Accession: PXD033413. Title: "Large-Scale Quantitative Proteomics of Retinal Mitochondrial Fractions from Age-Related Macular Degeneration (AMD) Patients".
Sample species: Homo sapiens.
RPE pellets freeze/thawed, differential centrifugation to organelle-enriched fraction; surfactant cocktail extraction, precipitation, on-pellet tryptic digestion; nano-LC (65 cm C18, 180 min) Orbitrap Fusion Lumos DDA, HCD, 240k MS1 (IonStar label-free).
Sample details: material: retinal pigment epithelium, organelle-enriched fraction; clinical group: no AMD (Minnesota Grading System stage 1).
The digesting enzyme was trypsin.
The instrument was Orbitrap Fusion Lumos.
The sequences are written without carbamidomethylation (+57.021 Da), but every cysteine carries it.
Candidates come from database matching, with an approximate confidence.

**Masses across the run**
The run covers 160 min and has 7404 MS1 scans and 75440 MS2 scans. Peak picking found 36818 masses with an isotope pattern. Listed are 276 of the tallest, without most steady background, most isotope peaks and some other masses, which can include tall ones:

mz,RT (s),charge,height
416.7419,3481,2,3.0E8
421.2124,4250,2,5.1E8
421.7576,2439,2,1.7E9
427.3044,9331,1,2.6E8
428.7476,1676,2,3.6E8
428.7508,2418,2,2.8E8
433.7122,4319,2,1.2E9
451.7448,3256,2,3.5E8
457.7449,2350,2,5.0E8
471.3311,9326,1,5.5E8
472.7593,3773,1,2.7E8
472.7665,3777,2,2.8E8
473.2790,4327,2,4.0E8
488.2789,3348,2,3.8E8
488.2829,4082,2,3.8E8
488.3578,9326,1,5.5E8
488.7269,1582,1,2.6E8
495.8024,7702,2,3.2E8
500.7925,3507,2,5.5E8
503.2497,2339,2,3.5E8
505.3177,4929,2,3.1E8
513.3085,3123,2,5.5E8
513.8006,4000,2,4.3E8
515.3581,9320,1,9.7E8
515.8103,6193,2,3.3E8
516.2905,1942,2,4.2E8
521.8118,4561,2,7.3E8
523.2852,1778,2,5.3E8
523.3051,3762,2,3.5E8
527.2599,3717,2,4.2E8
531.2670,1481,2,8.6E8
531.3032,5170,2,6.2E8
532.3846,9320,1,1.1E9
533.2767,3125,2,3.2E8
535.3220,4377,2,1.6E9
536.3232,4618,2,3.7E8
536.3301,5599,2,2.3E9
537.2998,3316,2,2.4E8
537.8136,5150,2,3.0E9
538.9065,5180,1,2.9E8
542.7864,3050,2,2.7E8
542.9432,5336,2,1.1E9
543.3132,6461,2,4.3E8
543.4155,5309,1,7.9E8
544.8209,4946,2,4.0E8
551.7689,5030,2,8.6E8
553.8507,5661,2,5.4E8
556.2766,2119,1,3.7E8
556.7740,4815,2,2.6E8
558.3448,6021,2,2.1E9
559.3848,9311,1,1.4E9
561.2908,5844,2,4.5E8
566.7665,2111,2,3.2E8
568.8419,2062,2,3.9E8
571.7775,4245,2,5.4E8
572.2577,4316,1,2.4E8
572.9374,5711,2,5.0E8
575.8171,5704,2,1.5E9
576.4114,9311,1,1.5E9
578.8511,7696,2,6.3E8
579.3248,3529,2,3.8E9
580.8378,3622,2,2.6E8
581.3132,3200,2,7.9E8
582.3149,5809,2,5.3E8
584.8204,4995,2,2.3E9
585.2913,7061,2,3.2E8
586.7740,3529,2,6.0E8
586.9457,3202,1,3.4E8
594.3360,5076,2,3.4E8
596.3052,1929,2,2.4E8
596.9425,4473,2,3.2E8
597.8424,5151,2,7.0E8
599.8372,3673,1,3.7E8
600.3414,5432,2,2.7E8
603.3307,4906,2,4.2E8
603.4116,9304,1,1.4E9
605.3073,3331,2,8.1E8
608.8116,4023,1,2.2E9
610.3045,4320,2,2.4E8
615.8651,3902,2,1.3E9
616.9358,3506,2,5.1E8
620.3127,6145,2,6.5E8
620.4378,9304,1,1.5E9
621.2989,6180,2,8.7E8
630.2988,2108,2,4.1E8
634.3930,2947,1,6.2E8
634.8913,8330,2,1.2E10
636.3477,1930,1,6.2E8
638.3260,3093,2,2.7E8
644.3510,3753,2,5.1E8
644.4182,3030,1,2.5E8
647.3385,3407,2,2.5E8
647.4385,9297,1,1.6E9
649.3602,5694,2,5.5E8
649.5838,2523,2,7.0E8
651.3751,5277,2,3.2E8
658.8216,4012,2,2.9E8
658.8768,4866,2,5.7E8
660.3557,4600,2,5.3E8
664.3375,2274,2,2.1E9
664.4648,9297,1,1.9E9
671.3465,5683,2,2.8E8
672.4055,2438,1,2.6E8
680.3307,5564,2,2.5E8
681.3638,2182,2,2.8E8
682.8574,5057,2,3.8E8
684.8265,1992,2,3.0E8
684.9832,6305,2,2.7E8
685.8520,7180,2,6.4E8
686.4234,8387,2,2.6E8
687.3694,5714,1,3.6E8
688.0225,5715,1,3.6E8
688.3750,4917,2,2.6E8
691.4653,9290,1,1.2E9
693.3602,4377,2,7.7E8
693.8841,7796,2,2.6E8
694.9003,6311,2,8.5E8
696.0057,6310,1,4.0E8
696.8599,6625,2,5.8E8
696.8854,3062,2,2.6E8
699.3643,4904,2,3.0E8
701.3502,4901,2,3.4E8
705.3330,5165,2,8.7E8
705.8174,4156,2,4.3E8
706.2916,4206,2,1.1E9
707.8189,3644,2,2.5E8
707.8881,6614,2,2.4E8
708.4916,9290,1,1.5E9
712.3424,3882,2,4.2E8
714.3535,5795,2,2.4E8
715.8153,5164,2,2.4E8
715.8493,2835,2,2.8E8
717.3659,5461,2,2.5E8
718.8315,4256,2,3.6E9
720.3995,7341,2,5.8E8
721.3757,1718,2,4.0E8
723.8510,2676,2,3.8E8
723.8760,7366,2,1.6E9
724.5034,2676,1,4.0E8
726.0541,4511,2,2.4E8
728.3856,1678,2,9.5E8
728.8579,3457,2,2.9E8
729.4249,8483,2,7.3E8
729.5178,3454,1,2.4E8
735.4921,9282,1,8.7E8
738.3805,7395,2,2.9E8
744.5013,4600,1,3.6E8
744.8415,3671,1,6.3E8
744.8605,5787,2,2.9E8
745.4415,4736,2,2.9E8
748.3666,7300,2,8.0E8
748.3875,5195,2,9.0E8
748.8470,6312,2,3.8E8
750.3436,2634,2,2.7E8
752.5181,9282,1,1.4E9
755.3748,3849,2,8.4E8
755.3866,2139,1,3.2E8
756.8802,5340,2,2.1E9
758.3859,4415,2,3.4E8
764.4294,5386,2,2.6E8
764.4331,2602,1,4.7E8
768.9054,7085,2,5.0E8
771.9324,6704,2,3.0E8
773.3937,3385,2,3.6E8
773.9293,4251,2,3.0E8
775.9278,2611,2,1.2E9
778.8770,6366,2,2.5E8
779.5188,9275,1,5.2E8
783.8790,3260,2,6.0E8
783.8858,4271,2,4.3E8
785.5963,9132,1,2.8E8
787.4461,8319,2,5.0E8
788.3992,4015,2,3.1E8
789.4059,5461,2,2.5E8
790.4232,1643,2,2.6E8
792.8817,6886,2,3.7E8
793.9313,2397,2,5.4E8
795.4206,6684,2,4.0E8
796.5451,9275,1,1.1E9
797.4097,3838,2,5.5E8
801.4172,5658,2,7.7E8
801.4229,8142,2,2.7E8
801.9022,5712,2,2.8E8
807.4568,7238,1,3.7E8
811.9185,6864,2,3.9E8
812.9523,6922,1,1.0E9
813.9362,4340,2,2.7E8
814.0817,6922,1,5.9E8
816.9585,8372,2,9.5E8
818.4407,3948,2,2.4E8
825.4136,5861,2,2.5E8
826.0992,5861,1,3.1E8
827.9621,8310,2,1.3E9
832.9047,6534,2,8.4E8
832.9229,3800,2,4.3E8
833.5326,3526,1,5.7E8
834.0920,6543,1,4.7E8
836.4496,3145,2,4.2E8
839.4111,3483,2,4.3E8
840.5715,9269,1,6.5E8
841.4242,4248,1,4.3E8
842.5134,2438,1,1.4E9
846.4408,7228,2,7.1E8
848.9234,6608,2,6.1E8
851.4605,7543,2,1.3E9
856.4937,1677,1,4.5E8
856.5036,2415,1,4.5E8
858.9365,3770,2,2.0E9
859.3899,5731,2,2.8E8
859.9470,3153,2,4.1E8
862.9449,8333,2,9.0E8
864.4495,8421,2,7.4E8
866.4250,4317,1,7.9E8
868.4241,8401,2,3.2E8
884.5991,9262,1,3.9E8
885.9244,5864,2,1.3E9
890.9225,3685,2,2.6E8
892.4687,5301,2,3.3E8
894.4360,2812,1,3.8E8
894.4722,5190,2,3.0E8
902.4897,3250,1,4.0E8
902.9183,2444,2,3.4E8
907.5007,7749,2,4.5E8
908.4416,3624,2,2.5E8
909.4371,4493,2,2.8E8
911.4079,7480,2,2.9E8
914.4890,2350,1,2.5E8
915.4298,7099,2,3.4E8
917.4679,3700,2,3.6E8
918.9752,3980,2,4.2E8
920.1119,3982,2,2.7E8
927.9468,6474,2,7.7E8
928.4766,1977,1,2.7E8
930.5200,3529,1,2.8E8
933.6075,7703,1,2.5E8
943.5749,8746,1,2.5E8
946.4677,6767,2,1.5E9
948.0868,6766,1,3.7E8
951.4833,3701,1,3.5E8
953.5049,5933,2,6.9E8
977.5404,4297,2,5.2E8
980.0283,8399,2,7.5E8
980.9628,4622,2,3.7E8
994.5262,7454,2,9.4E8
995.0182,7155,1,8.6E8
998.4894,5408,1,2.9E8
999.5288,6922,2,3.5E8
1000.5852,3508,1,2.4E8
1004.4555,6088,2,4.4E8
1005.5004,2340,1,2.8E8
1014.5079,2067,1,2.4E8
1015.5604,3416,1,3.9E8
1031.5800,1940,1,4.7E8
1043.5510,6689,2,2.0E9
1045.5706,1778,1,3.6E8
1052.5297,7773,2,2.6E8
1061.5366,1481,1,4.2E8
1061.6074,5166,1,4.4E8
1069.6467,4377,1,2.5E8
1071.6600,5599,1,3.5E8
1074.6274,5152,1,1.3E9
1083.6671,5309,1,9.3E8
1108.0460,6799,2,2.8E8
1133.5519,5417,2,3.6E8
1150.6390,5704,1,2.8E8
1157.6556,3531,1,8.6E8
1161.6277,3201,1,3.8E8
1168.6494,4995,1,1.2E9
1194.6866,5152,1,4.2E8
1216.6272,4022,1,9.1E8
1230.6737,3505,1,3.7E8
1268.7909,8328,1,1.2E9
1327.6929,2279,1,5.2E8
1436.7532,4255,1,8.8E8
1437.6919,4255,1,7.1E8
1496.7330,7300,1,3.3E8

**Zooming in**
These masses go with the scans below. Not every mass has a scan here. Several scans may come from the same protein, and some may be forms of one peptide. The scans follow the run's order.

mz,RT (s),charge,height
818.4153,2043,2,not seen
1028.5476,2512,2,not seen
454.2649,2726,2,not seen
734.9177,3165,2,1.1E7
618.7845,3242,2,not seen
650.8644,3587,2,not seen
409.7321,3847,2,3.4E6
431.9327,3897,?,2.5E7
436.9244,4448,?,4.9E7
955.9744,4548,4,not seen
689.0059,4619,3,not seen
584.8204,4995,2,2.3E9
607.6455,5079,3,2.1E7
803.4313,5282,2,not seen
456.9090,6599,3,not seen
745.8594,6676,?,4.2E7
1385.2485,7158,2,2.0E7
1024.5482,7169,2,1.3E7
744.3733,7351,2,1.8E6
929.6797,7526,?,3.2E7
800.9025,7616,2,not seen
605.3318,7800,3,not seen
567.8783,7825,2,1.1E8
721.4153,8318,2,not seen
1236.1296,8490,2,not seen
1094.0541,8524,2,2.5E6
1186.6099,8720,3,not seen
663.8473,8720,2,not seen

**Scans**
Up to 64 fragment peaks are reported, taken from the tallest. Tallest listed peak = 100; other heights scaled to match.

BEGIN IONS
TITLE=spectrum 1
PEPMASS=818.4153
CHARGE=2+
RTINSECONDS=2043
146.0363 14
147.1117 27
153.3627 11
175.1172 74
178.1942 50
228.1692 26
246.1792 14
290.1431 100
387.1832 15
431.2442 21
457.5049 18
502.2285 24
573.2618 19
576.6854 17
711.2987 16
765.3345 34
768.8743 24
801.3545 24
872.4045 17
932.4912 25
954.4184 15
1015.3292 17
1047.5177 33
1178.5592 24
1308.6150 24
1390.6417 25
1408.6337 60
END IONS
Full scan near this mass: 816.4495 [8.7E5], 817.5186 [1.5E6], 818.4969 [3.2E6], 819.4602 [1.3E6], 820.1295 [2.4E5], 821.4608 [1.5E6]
Matched peaks:
147.1117 → y1 +K
246.1792 → y2 +V
932.4912 → y8
1047.5177 → y9 +D
1178.5592 → y10 +M
1408.6337 → y12 +TE
768.8743 → y13^2 +K
228.1692 → b2 +VK
1390.6417 → b12
Possible peptides: {"VKTEMDSETLQQVK": "99%"}

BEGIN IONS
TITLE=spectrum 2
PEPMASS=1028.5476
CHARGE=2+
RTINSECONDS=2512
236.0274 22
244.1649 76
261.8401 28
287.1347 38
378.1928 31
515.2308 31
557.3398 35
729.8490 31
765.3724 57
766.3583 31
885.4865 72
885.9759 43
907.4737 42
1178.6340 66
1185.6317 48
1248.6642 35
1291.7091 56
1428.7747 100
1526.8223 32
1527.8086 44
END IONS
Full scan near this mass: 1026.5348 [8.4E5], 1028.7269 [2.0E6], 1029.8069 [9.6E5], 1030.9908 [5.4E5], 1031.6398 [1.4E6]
Matched peaks:
244.1649 → y2 +PK
1178.6340 → y10
1291.7091 → y11 +I
1428.7747 → y12 +H
885.4865 → y15^2 +PMI
287.1347 → b3 +TGQ
515.2308 → b5 +PM
765.3724 → b7 +IH
Possible peptides: {"TGQPMIHIYLDKETGKPK": "90%"}

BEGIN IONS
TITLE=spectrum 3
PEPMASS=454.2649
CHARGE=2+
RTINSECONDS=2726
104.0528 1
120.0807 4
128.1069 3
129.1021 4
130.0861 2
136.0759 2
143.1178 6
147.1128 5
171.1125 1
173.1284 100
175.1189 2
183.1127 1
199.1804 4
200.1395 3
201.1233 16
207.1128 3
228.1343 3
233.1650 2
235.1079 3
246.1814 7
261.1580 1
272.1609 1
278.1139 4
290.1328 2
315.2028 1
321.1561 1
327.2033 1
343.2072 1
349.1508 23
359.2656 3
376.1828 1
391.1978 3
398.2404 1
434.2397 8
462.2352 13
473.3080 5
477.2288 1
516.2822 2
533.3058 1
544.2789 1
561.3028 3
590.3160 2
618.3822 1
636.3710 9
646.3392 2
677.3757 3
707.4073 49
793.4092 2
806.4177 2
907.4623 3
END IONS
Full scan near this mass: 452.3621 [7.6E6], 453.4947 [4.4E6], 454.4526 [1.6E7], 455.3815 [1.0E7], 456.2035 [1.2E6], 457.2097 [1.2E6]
Matched peaks:
147.1128 → y1 +K
246.1814 → y2 +V
359.2656 → y3 +I
473.3080 → y4 +N
636.3710 → y5 +Y
707.4073 → y6 +A
201.1233 → b2 +SI
272.1609 → b3 +A
129.1021 → y1-18
130.0861 → y1-17
183.1127 → b2-18
173.1284 → a2
200.1395 → internal NI-28
207.1128 → internal AY-28
228.1343 → internal NI
235.1079 → internal AY
278.1139 → internal YN
327.2033 → internal NIV
349.1508 → internal AYN
391.1978 → internal YNI
462.2352 → internal IAYN
136.0759 → immonium Y
Possible peptides: {"SIAYNIVK": "99%"}

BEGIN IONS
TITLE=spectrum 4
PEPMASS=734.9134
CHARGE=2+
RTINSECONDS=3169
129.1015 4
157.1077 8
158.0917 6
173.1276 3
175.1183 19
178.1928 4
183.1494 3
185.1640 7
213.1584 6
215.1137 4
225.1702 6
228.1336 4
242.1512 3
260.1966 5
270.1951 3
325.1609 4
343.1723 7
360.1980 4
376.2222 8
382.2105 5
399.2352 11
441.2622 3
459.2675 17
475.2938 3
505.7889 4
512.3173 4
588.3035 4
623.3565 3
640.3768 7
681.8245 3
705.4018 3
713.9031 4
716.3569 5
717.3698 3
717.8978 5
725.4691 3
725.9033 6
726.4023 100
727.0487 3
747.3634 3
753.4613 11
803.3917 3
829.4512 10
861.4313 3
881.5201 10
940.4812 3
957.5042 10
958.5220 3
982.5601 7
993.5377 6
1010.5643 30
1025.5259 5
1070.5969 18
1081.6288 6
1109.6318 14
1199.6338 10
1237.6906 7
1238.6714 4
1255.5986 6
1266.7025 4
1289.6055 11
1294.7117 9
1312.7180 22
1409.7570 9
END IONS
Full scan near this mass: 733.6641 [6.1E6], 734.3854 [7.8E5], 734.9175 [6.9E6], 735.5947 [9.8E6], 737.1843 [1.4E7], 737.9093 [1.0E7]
Matched peaks:
175.1183 → y1 +R
360.1980 → y3 +QG
459.2675 → y4 +V
588.3035 → y5 +E
829.4512 → y7 +LQ
957.5042 → y8 +Q
1070.5969 → y9 +L
1199.6338 → y10 +E
1312.7180 → y11 +L
270.1951 → b2 +RL
399.2352 → b3 +E
512.3173 → b4 +L
640.3768 → b5 +Q
753.4613 → b6 +L
881.5201 → b7 +Q
441.2622 → b7^2
1010.5643 → b8 +E
505.7889 → b8^2
1109.6318 → b9 +V
1237.6906 → b10 +Q
1294.7117 → b11 +G
157.1077 → y1-18
158.0917 → y1-17
215.1137 → y2-17
343.1723 → y3-17
940.4812 → y8-17
382.2105 → b3-17
623.3565 → b5-17
993.5377 → b8-17
725.4691 → a6
1081.6288 → a9
725.9033 → precursor-18^2
726.4023 → precursor-17^2
228.1336 → internal VQ
242.1512 → internal LQ
Possible peptides: {"RLELQLQEVQGR": "99%"}

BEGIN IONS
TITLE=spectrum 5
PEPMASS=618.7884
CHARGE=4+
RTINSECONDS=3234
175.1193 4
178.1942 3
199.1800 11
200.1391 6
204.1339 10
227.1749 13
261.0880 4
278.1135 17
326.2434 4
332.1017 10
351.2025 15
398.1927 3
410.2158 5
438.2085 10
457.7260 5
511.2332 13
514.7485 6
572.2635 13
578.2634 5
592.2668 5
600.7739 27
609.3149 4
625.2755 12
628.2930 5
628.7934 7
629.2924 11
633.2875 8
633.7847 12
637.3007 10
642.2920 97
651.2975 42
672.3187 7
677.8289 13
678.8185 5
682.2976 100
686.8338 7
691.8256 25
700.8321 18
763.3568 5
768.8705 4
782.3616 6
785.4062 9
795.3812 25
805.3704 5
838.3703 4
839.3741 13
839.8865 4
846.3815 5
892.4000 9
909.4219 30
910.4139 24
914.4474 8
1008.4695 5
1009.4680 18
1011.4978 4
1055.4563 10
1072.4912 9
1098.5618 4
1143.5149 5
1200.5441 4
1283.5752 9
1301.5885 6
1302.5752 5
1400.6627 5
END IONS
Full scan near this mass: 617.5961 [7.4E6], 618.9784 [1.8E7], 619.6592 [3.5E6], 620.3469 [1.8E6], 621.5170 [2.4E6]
Matched peaks:
204.1339 → y2 +GK
351.2025 → y3 +F
511.2332 → y4 +C
625.2755 → y5 +N
682.2976 → y6 +G
795.3812 → y7 +I
398.1927 → y7^2
909.4219 → y8 +N
1072.4912 → y9 +Y
438.2085 → b5
672.3187 → b7 +PH
785.4062 → b8 +I
914.4474 → b9 +E
457.7260 → b9^2
514.7485 → b10^2 +N
1143.5149 → b11 +D
572.2635 → b11^2
1200.5441 → b12 +G
600.7739 → b12^2
1301.5885 → b13 +T
651.2975 → b13^2
1400.6627 → b14 +V
700.8321 → b14^2
782.3616 → b15^2 +Y
839.3741 → b16^2 +N
892.4000 → y8-17
1055.4563 → y9-17
628.2930 → y11-17^2
1009.4680 → y18-17^2
592.2668 → b12-17^2
1283.5752 → b13-18
642.2920 → b13-18^2
691.8256 → b14-18^2
410.2158 → a5
278.1135 → internal YN
332.1017 → internal GNC
628.7934 → y11-17^2 M+1
Possible peptides: {"GATAHPHIENDGTVYNIGNCFGK": "99%"}

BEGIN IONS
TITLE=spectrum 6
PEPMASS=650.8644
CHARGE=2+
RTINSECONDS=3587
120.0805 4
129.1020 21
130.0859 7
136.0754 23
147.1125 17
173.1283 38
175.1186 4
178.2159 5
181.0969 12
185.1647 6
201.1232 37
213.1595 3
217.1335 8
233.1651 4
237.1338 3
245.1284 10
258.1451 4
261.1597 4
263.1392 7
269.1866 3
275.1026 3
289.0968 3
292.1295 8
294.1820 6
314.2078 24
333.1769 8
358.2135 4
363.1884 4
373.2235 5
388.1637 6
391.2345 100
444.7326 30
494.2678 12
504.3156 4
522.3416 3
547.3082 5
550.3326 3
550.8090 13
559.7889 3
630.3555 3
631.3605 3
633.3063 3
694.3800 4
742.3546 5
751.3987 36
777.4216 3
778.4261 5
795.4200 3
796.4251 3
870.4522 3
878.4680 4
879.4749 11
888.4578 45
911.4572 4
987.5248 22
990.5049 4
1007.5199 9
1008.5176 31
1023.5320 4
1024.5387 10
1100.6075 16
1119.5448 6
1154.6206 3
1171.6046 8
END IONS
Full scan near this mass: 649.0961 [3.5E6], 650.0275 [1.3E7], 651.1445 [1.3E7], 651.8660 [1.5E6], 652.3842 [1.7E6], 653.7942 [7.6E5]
Matched peaks:
147.1125 → y1 +K
333.1769 → y3 +GE
547.3082 → y5 +TL
694.3800 → y6 +F
751.3987 → y7 +G
888.4578 → y8 +H
444.7326 → y8^2
987.5248 → y9 +V
494.2678 → y9^2
1100.6075 → y10 +I
550.8090 → y10^2
201.1232 → b2 +TV
314.2078 → b3 +I
550.3326 → b5 +VH
1154.6206 → b11
129.1020 → y1-18
130.0859 → y1-17
258.1451 → y2-18
870.4522 → y8-18
173.1283 → a2
522.3416 → a5
185.1647 → internal VI-28
213.1595 → internal VI
237.1338 → internal VH
120.0805 → immonium F
Possible peptides: {"TVIVHGFTLGEK": "99%"}
Probable second peptide in the scan: YQETFNVIER, 2+, precursor 649.82. Ions: y1 175.1186, b2 292.1295, y5 630.3555, y6 777.4216, y7 878.4680, y8 1007.5199

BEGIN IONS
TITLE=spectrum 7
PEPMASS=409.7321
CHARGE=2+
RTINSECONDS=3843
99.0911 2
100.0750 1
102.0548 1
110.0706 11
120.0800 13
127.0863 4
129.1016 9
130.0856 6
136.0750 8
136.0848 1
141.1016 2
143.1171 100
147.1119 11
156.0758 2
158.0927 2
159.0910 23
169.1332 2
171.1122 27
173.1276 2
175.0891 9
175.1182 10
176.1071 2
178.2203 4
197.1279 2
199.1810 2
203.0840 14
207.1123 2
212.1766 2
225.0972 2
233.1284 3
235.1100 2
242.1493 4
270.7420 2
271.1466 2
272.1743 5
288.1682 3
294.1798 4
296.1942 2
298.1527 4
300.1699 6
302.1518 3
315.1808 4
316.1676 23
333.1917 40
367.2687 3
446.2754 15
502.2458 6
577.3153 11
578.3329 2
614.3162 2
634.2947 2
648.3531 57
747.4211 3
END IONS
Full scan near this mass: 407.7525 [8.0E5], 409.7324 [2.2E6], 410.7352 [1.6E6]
Matched peaks:
147.1119 → y1 +K
333.1917 → y2 +W
446.2754 → y3 +L
577.3153 → y4 +M
648.3531 → y5 +A
747.4211 → y6 +V
171.1122 → b2 +AV
242.1493 → b3 +A
129.1016 → y1-18
130.0856 → y1-17
315.1808 → y2-18
316.1676 → y2-17
143.1171 → a2
175.0891 → internal AM-28
203.0840 → internal AM
272.1743 → internal LW-28
300.1699 → internal LW
302.1518 → internal VAM
502.2458 → internal AMLW
159.0910 → immonium W
Possible peptides: {"AVAMLWK": "99%"}

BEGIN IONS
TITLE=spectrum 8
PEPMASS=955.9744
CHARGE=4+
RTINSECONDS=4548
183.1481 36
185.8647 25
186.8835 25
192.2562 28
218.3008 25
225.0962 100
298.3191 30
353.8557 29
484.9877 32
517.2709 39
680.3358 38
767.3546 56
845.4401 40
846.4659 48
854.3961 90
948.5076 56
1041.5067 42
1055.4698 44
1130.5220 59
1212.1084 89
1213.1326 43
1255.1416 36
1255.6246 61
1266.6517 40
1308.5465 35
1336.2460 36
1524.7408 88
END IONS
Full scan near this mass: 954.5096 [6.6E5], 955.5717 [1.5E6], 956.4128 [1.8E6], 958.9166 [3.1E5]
Matched peaks:
517.2709 → y5
680.3358 → y6 +Y
767.3546 → y7 +S
854.3961 → y8 +S
1130.5220 → y10 +YI
1524.7408 → y14
1255.1416 → y24^2
225.0962 → b2 +SH
1041.5067 → b20^2
Possible peptides: {"SHPSLSTTNQQMSPIIQSGSSKPSPIYISSYSSPAR": "60%"}

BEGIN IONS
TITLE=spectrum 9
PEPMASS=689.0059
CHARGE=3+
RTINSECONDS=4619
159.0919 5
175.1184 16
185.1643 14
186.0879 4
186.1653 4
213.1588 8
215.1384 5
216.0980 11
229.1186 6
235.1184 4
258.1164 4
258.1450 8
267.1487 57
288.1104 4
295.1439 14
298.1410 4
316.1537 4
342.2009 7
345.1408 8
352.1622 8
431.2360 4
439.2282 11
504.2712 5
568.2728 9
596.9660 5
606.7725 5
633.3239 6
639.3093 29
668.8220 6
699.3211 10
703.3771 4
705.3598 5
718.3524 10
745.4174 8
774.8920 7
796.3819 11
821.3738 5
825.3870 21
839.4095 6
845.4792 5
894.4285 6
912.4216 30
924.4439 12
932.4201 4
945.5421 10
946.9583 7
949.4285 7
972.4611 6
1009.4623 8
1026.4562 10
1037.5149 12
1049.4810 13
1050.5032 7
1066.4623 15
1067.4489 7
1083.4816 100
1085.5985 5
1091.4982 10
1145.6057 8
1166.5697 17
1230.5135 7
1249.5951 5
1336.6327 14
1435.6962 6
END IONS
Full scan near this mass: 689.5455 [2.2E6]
Matched peaks:
1049.4810 → y8
1249.5951 → y10 +SI
1336.6327 → y11 +S
668.8220 → y11^2
1435.6962 → y12 +V
718.3524 → y12^2
774.8920 → y13^2 +I
839.4095 → y14^2 +E
946.9583 → y16^2 +SQ
258.1450 → y2-18
894.4285 → y15-18^2
159.0919 → immonium W
Possible peptides: {"ATSQEIVSSISQEWKDEK": "90%"}
Probable second peptide in the scan: FFGNSWAETYR, 2+, precursor 689.31. Ions: y1 175.1184, b2 295.1439, b3 352.1622, y3 439.2282, y5 639.3093, y6 825.3870, y8 1026.4562, y9 1083.4816

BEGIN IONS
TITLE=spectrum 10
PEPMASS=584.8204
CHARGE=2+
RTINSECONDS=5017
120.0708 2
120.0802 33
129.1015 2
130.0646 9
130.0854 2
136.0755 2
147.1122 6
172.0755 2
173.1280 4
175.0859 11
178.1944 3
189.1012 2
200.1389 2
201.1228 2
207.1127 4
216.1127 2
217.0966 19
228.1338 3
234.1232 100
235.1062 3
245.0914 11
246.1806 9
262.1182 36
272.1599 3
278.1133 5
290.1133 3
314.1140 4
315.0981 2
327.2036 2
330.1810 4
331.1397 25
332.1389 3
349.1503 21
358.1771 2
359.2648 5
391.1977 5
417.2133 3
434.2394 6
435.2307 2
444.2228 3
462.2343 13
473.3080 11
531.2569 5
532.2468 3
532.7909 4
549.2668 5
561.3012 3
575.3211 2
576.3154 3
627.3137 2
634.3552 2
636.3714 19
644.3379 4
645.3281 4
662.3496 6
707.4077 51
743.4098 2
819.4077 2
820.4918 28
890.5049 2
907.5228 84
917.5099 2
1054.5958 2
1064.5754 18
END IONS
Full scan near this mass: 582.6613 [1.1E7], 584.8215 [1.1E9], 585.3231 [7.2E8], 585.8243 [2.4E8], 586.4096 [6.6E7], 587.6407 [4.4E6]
Compared with scan 3, the neutral mass is about 261.11 Da heavier. Shared peaks include that scan's y1, y2, y3, y4, y5 and y6. Shifted by that mass: scan 3's b2 to 462.2343 (b4 here).
Matched peaks:
147.1122 → y1 +K
246.1806 → y2 +V
359.2648 → y3 +I
473.3080 → y4 +N
636.3714 → y5 +Y
707.4077 → y6 +A
820.4918 → y7 +I
907.5228 → y8 +S
1054.5958 → y9 +F
262.1182 → b2 +NF
349.1503 → b3 +S
462.2343 → b4 +I
129.1015 → y1-18
130.0854 → y1-17
890.5049 → y8-17
245.0914 → b2-17
331.1397 → b3-18
444.2228 → b4-18
234.1232 → a2
434.2394 → a4
173.1280 → internal SI-28
200.1389 → internal NI-28
201.1228 → internal SI
207.1127 → internal FS-28
217.0966 → internal FS-18
228.1338 → internal NI
235.1062 → internal FS
272.1599 → internal SIA
278.1133 → internal YN
327.2036 → internal NIV
391.1977 → internal YNI
120.0802 → immonium F
136.0755 → immonium Y
Possible peptides: {"NFSIAYNIVK": "99%"}

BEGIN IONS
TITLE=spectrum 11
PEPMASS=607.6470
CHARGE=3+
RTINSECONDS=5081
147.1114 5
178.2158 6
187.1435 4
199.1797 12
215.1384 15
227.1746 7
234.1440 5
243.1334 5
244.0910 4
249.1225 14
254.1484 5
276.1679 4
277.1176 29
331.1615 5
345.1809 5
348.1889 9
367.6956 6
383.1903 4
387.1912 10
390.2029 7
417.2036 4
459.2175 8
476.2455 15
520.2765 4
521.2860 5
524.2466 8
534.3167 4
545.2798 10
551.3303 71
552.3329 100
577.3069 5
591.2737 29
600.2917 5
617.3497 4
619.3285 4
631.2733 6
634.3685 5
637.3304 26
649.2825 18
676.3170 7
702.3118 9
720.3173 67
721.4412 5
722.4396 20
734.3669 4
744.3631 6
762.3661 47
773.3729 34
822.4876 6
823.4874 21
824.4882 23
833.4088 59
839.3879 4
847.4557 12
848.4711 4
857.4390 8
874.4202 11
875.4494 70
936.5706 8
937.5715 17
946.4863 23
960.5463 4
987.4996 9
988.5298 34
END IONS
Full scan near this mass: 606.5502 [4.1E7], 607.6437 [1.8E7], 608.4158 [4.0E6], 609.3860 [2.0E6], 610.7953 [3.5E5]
Matched peaks:
147.1114 → y1 +K
234.1440 → y2 +S
348.1889 → y3 +N
476.2455 → y4 +Q
591.2737 → y5 +D
720.3173 → y6 +E
833.4088 → y7 +L
417.2036 → y7^2
946.4863 → y8 +L
773.3729 → y13^2
276.1679 → b2 +KF
649.2825 → b5 +EED
762.3661 → b6 +L
875.4494 → b7 +L
988.5298 → b8 +L
331.1615 → y3-17
459.2175 → y4-17
702.3118 → y6-18
521.2860 → y9-18^2
631.2733 → b5-18
744.3631 → b6-18
857.4390 → b7-18
734.3669 → a6
847.4557 → a7
199.1797 → internal LL-28
215.1384 → internal LE-28
227.1746 → internal LL
243.1334 → internal LE
244.0910 → internal DQ
249.1225 → internal FE-28
277.1176 → internal FE
Possible peptides: {"KFEEDLLLLEDQNSK": "99%"}
Probable second peptide in the scan: HSEGLLPVITPMAGNQR, 3+, precursor 607.32. Ions: b5 524.2466, y5 545.2798, b6 637.3304, y6 676.3170, y8 874.4202, y9 987.4996

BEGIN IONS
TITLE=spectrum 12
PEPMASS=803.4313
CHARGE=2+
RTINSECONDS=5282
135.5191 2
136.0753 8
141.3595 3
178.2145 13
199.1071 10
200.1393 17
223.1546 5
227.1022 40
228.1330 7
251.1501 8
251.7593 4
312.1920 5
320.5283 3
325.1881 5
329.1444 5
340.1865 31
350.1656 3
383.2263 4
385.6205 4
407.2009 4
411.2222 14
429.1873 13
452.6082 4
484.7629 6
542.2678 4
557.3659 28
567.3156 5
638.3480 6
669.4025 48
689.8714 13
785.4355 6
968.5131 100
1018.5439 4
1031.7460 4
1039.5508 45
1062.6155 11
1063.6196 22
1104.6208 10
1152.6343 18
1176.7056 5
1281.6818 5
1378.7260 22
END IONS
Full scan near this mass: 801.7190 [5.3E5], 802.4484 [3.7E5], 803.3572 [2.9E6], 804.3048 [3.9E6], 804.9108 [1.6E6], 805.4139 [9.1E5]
Matched peaks:
669.4025 → y6
968.5131 → y9 +PSD
484.7629 → y9^2
1039.5508 → y10 +A
1152.6343 → y11 +I
1281.6818 → y12 +E
1378.7260 → y13 +P
689.8714 → y13^2
228.1330 → b2 +NL
325.1881 → b3 +P
567.3156 → b5 +EI
638.3480 → b6 +A
200.1393 → a2
199.1071 → internal PE-28
227.1022 → internal PE
340.1865 → internal LPE
411.2222 → internal PEIA
Possible peptides: {"NLPEIAPSDPVQIGR": "90%"}

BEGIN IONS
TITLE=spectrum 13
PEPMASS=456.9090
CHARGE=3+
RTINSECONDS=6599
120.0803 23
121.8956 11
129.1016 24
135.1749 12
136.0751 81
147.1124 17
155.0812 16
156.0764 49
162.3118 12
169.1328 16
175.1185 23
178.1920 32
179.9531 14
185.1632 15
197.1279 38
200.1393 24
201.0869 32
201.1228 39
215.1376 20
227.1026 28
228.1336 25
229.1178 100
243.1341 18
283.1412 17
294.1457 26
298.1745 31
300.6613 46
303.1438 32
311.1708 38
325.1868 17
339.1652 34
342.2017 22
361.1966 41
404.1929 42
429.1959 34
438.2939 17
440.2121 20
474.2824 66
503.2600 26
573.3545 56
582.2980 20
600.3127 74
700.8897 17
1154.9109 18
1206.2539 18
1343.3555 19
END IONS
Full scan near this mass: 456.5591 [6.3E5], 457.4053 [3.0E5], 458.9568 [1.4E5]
Matched peaks:
156.0764 → y1 +H
303.1438 → y2 +F
404.1929 → y3 +T
503.2600 → y4 +V
600.3127 → y5 +P
300.6613 → y5^2
201.0869 → b2 +AE
429.1959 → b4 +VE
582.2980 → y5-18
298.1745 → internal PVT
325.1868 → internal NIP
342.2017 → internal VEI
120.0803 → immonium F
Possible peptides: {"AEVEINIPVTFH": "99%"}

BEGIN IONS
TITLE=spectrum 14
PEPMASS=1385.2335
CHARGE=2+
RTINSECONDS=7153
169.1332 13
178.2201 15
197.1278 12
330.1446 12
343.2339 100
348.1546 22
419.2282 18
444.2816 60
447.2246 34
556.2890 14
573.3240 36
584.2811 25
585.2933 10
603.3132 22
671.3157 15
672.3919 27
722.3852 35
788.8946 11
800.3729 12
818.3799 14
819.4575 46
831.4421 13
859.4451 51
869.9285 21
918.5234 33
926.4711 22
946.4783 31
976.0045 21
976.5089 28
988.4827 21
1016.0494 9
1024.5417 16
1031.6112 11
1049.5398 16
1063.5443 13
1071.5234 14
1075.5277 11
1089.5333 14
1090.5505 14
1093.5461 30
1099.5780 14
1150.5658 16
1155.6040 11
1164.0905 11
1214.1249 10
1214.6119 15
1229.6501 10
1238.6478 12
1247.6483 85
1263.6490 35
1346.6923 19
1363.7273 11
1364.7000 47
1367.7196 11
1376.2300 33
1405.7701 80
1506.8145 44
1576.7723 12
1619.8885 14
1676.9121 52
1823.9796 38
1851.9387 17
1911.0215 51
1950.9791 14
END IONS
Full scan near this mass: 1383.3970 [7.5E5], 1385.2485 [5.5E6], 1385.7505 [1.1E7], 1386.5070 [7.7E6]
Matched peaks:
343.2339 → y3 +PVK
444.2816 → y4 +T
573.3240 → y5 +E
672.3919 → y6 +V
819.4575 → y7 +F
918.5234 → y8 +V
1031.6112 → y9 +I
1405.7701 → y12 +PNY
1506.8145 → y13 +T
1619.8885 → y14 +L
1676.9121 → y15 +G
1823.9796 → y16 +F
1911.0215 → y17 +S
1024.5417 → y18^2 +H
1155.6040 → y20^2 +YV
1247.6483 → y22^2 +PS
722.3852 → b6
859.4451 → b7 +H
946.4783 → b8 +S
1093.5461 → b9 +F
1150.5658 → b10 +G
1263.6490 → b11 +L
1364.7000 → b12 +T
869.9285 → b15^2 +PNY
1851.9387 → b16 +I
926.4711 → b16^2
1950.9791 → b17 +V
976.0045 → b17^2
1049.5398 → b18^2 +F
1214.1249 → b21^2 +VET
556.2890 → y5-17
1238.6478 → y22-18^2
1075.5277 → b9-18
1346.6923 → b12-18
1090.5505 → b19-17^2
1376.2300 → precursor-18^2
169.1332 → internal PV-28
197.1278 → internal PV
330.1446 → internal PSY-18
348.1546 → internal PSY
419.2282 → internal FGLT
447.2246 → internal PSYV
584.2811 → internal PSYVH
671.3157 → internal PSYVHS
976.5089 → b17^2 M+1
Possible peptides: {"FKPSYVHSFGLTPNYIVFVETPVK": "99%"}

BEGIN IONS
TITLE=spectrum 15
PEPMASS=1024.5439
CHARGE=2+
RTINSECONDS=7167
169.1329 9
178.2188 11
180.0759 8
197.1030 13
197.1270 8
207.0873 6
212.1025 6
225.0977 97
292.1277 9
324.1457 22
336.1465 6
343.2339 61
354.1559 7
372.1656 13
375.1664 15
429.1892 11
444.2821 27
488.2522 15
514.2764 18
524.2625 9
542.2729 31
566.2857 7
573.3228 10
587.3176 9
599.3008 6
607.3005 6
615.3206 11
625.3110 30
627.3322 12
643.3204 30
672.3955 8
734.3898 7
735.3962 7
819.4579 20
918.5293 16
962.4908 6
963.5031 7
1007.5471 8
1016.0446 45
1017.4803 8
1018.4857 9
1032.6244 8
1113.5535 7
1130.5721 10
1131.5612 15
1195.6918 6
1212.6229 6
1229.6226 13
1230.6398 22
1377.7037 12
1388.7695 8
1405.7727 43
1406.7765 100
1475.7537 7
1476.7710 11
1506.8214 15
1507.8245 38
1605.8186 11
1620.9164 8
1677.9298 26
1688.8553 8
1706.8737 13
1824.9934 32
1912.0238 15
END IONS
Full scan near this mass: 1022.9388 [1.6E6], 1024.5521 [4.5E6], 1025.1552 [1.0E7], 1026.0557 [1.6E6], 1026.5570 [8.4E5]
Relative to scan 14, this peptide measures about 721.38 Da lighter. The peaks in common include scan 14's y3, y4, y5, y6, y7, y8, y12 and y13. Shifted by that mass: that scan's b8 to 225.0977 (b2 here), b9 to 372.1656 (b3 here), b10 to 429.1892 (b4 here), b11 to 542.2729 (b5 here), b12 to 643.3204 (b6 here).
Matched peaks:
343.2339 → y3 +PVK
444.2821 → y4 +T
573.3228 → y5 +E
672.3955 → y6 +V
819.4579 → y7 +F
918.5293 → y8 +V
1405.7727 → y12
1506.8214 → y13 +T
225.0977 → b2 +HS
372.1656 → b3 +F
429.1892 → b4 +G
542.2729 → b5 +L
643.3204 → b6 +T
1017.4803 → b9 +PNY
1130.5721 → b10 +I
1229.6226 → b11 +V
615.3206 → b11^2
1475.7537 → b13 +FV
207.0873 → b2-18
354.1559 → b3-18
524.2625 → b5-18
625.3110 → b6-18
197.1030 → a2
514.2764 → a5
1016.0446 → precursor-17^2
169.1329 → internal PV-28
197.1270 → internal PV
212.1025 → internal PN
292.1277 → internal SFG
375.1664 → internal PNY
488.2522 → internal PNYI
587.3176 → internal PNYIV
734.3898 → internal PNYIVF
1018.4857 → b9 M+1
Possible peptides: {"HSFGLTPNYIVFVETPVK": "99%"}

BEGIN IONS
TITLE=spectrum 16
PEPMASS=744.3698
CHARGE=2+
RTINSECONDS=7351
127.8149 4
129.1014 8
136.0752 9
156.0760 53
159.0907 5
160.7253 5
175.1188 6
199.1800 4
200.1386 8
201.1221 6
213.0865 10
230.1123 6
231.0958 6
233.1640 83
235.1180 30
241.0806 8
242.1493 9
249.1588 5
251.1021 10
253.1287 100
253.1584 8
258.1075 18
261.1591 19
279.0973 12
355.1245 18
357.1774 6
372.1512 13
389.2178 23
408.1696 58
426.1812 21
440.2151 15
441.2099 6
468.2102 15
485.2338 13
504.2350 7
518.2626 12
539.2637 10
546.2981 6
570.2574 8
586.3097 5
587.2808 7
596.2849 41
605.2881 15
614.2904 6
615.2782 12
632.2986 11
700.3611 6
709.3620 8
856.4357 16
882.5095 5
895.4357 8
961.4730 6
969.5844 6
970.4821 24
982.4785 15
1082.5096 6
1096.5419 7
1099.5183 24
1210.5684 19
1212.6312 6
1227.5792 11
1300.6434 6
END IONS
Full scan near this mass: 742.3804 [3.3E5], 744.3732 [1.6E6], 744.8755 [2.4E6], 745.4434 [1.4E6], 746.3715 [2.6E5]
Matched peaks: none made
Possible peptides: no reliable match

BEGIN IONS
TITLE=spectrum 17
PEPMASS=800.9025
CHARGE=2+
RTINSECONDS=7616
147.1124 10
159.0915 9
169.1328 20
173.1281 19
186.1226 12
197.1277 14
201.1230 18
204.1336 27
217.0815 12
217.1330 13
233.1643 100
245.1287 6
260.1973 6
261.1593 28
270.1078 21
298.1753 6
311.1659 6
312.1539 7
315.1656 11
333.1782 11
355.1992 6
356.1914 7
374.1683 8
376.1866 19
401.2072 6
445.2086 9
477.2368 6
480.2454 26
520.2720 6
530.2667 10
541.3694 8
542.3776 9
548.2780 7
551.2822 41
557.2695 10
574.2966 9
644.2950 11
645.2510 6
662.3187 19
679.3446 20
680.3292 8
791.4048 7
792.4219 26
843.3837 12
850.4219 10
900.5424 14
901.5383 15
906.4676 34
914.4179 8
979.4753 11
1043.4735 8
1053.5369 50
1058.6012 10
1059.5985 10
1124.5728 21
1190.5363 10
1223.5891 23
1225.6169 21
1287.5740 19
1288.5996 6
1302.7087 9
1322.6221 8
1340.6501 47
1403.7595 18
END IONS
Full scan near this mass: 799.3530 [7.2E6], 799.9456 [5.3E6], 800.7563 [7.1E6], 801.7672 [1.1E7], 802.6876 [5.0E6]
Matched peaks:
147.1124 → y1 +K
204.1336 → y2 +G
333.1782 → y3 +E
480.2454 → y4 +F
551.2822 → y5 +A
679.3446 → y6 +Q
792.4219 → y7 +L
906.4676 → y8 +N
1053.5369 → y9 +F
1124.5728 → y10 +A
1225.6169 → y11 +T
1340.6501 → y12 +D
261.1593 → b2 +FL
376.1866 → b3 +D
477.2368 → b4 +T
548.2780 → b5 +A
186.1226 → y2-18
315.1656 → y3-18
662.3187 → y6-17
1322.6221 → y12-18
530.2667 → b5-18
233.1643 → a2
217.0815 → internal DT
356.1914 → internal NLQ
Possible peptides: {"FLDTAFNLQAFEGK": "99%"}

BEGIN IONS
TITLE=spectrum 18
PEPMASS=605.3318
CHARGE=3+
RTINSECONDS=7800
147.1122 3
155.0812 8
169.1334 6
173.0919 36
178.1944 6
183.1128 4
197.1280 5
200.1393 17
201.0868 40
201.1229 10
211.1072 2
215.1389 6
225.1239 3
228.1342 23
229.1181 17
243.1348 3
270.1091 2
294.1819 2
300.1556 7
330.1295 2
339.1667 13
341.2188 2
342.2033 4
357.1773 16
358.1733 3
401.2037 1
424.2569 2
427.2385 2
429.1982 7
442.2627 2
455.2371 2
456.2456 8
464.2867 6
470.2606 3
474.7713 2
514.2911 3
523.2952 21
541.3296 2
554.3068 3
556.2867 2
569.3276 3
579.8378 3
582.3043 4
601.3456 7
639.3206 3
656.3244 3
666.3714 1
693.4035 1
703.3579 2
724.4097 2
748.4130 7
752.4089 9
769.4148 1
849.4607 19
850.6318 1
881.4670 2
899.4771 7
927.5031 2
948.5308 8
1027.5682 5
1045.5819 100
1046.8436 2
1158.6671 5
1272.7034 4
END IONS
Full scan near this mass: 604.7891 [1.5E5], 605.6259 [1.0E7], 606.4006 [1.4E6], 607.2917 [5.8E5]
Relative to scan 13, this peptide measures about 445.27 Da heavier. Shared peaks include that scan's b2 and b4. Moved by the same mass: that scan's y1 to 601.3456 (y5 here), y2 to 748.4130 (y6 here), y3 to 849.4607 (y7 here), y4 to 948.5308 (y8 here), y5 to 1045.5819 (y9 here).
Matched peaks:
147.1122 → y1 +K
294.1819 → y2 +F
464.2867 → y4 +GL
601.3456 → y5 +H
748.4130 → y6 +F
849.4607 → y7 +T
948.5308 → y8 +V
474.7713 → y8^2
1045.5819 → y9 +P
523.2952 → y9^2
1158.6671 → y10 +I
579.8378 → y10^2
1272.7034 → y11 +N
693.4035 → y12^2 +I
201.0868 → b2 +AE
300.1556 → b3 +V
429.1982 → b4 +E
656.3244 → b6 +IN
769.4148 → b7 +I
1027.5682 → y9-18
514.2911 → y9-18^2
173.0919 → a2
401.2037 → a4
169.1334 → internal PV-28
183.1128 → internal VT-18
197.1280 → internal PV
200.1393 → internal IN-28
201.1229 → internal VT
211.1072 → internal EV-18
215.1389 → internal EI-28
225.1239 → internal EI-18
228.1342 → internal IN
229.1181 → internal EV
243.1348 → internal EI
339.1667 → internal EIN-18
341.2188 → internal INI
342.2033 → internal VEI
357.1773 → internal EIN
424.2569 → internal NIPV
455.2371 → internal FHGL
456.2456 → internal VEIN
470.2606 → internal EINI
582.3043 → internal PVTFH
639.3206 → internal PVTFHG
Possible peptides: {"AEVEINIPVTFHGLFK": "99%"}

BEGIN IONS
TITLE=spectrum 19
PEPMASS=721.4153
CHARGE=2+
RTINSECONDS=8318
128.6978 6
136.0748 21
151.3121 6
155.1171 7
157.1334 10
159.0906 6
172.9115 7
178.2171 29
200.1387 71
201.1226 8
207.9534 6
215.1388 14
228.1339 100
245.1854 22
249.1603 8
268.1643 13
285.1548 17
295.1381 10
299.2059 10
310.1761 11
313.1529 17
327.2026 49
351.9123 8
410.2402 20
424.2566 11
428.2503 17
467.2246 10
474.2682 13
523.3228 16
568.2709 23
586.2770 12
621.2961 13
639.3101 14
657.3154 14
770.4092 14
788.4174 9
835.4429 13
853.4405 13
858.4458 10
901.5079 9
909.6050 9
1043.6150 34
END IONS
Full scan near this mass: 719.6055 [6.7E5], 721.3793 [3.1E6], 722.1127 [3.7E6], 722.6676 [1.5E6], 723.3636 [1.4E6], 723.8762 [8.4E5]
Matched peaks:
245.1854 → y2 +IL
901.5079 → y9
228.1339 → b2 +NL
327.2026 → b3 +V
428.2503 → b4 +T
310.1761 → b3-17
410.2402 → b4-18
523.3228 → b5-18
200.1387 → a2
299.2059 → a3
201.1226 → internal VT
215.1388 → internal TL
295.1381 → internal PNT-18
313.1529 → internal PNT
Possible peptides: {"NLVTLPNTTATAIL": "85%"}

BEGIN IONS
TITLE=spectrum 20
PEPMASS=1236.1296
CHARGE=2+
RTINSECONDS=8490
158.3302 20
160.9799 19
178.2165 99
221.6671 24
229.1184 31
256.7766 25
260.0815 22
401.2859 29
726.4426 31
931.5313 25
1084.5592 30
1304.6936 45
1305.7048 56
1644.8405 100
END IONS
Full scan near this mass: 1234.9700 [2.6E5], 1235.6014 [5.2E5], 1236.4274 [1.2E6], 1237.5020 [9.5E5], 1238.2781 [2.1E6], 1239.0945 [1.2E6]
Matched peaks:
401.2859 → y3 +LLR
726.4426 → y6 +PLD
1304.6936 → y11
1644.8405 → y14 +PDQ
229.1184 → b2 +DL
1305.7048 → y11 M+1
Possible peptides: {"DLVAQTAQPDQPNYGFPLDLLR": "60%"}

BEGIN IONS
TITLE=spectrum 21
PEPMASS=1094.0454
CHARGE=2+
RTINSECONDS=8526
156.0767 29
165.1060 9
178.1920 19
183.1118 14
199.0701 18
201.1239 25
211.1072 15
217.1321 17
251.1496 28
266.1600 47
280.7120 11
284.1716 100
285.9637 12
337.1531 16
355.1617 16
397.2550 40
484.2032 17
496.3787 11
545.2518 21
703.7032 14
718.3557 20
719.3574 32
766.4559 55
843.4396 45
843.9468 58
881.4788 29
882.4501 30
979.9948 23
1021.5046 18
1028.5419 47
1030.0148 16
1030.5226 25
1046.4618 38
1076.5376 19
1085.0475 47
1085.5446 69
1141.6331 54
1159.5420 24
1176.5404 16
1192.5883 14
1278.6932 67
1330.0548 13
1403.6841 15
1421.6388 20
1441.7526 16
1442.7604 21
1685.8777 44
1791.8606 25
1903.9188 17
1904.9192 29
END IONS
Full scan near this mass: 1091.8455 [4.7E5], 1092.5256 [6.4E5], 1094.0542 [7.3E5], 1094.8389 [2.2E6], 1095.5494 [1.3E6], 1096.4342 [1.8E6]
Matched peaks:
284.1716 → y2 +HK
397.2550 → y3 +L
766.4559 → y7
881.4788 → y8 +D
1028.5419 → y9 +F
1141.6331 → y10 +L
1278.6932 → y11 +H
1441.7526 → y12 +Y
1685.8777 → y14 +PF
843.4396 → y14^2
979.9948 → y17^2 +GSE
1046.4618 → b9
1159.5420 → b10 +L
1421.6388 → b12 +FD
1903.9188 → b17
266.1600 → y2-18
211.1072 → b2-18
355.1617 → b4-18
484.2032 → b5-18
201.1239 → a2
1085.0475 → precursor-18^2
1085.5446 → precursor-17^2
251.1496 → internal HL
545.2518 → internal PFYH
843.9468 → y14^2 M+1
1442.7604 → y12 M+1
1904.9192 → b17 M+1
Possible peptides: {"EVGSEPFYHLFDGQALLHK": "99%"}

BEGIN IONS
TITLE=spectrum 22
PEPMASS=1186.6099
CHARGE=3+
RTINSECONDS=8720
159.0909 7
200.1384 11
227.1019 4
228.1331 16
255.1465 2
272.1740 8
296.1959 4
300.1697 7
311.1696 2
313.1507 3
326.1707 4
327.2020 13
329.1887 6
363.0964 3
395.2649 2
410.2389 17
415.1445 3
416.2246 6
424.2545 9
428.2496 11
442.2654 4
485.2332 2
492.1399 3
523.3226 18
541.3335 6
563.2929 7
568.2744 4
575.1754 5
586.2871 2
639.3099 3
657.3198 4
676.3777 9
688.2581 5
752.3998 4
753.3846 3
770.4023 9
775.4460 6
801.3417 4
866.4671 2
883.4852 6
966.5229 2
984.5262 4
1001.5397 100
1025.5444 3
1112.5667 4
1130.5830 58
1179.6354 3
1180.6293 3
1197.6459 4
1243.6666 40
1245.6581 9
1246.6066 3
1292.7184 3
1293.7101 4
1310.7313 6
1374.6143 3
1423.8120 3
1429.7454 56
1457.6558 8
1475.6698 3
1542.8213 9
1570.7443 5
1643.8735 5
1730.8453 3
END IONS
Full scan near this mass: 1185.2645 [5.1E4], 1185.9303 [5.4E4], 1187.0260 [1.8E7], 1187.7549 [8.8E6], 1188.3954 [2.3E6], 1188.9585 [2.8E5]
Relative to scan 19, this peptide measures about 2115.99 Da heavier. The peaks in common include that scan's b2, b3 and b4.
Matched peaks:
272.1740 → y2 +PR
329.1887 → y3 +G
416.2246 → y4 +S
563.2929 → y5 +F
676.3777 → y6 +L
775.4460 → y7 +V
1001.5397 → y9 +PE
1130.5830 → y10 +E
1243.6666 → y11 +L
1429.7454 → y12 +W
1542.8213 → y13 +I
1643.8735 → y14 +T
228.1331 → b2 +NL
327.2020 → b3 +V
428.2496 → b4 +T
541.3335 → b5 +L
1197.6459 → b12
1310.7313 → b13 +I
1423.8120 → b14 +L
255.1465 → y2-17
1112.5667 → y10-18
410.2389 → b4-18
523.3226 → b5-18
1179.6354 → b12-18
1292.7184 → b13-18
1293.7101 → b13-17
200.1384 → a2
227.1019 → internal EP
300.1697 → internal IW
313.1507 → internal PNT
326.1707 → internal PEV
363.0964 → internal CSD
485.2332 → internal PNTTA
492.1399 → internal CSDE
159.0909 → immonium W
1180.6293 → b12-18 M+1
Possible peptides: {"NLVTLPNTTATAILCSDETIWLEPEVLFSGPR": "99%"}

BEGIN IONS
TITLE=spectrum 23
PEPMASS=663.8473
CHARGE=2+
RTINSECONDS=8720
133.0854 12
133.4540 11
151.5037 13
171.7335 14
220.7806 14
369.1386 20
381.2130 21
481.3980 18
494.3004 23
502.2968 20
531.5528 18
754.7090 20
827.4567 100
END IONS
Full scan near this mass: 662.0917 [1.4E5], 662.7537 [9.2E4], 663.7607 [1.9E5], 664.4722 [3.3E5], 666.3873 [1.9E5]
Matched peaks: none made
Possible peptides: unidentified

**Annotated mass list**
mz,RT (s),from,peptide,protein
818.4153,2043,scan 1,VKTEMDSETLQQVK,SLC26A7
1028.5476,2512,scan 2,TGQPMIHIYLDKETGKPK,EWSR1
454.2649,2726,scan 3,SIAYNIVK,RPE65
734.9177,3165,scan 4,RLELQLQEVQGR,MYH14
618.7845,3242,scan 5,GATAHPHIENDGTVYNIGNCFGK,RPE65
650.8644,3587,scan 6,TVIVHGFTLGEK,IARS2
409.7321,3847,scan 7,AVAMLWK,SDHD
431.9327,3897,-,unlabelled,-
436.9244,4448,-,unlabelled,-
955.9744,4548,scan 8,SHPSLSTTNQQMSPIIQSGSSKPSPIYISSYSSPAR (uncertain),"a variant or close relative of PKP4, if the peptide is right"
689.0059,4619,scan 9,ATSQEIVSSISQEWKDEK,PIP5K1B
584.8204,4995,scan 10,NFSIAYNIVK,RPE65
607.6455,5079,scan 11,KFEEDLLLLEDQNSK,MYH14
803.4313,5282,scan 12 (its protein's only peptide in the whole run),NLPEIAPSDPVQIGR,ATG2B (rests on one peptide)
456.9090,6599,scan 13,AEVEINIPVTFH,RPE65
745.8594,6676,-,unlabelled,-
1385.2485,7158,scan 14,FKPSYVHSFGLTPNYIVFVETPVK,RPE65
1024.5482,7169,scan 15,HSFGLTPNYIVFVETPVK,RPE65
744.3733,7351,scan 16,unlabelled,-
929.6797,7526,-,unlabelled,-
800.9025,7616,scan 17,FLDTAFNLQAFEGK,OGDHL
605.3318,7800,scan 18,AEVEINIPVTFHGLFK,RPE65
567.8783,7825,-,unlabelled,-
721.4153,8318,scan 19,NLVTLPNTTATAIL,RPE65
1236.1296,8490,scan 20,DLVAQTAQPDQPNYGFPLDLLR (uncertain),"FAM91A1, if the peptide is right"
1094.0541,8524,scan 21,EVGSEPFYHLFDGQALLHK,RPE65
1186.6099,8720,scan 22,NLVTLPNTTATAILCSDETIWLEPEVLFSGPR,RPE65
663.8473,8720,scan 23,unlabelled,-

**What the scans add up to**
- Scans 3, 5, 10, 13, 14, 15, 18, 19, 21 and 22: 10 peptides of Retinoid isomerohydrolase (RPE65, Q16518). These scans cover residues 51-69, 176-208, 235-258, 382-413 and 516-531 of its 533 residues.
- Scans 4 and 11: 2 peptides of Myosin-14 (MYH14, Q7Z406). These scans cover residues 999-1013 and 1273-1284 of its 1995 residues.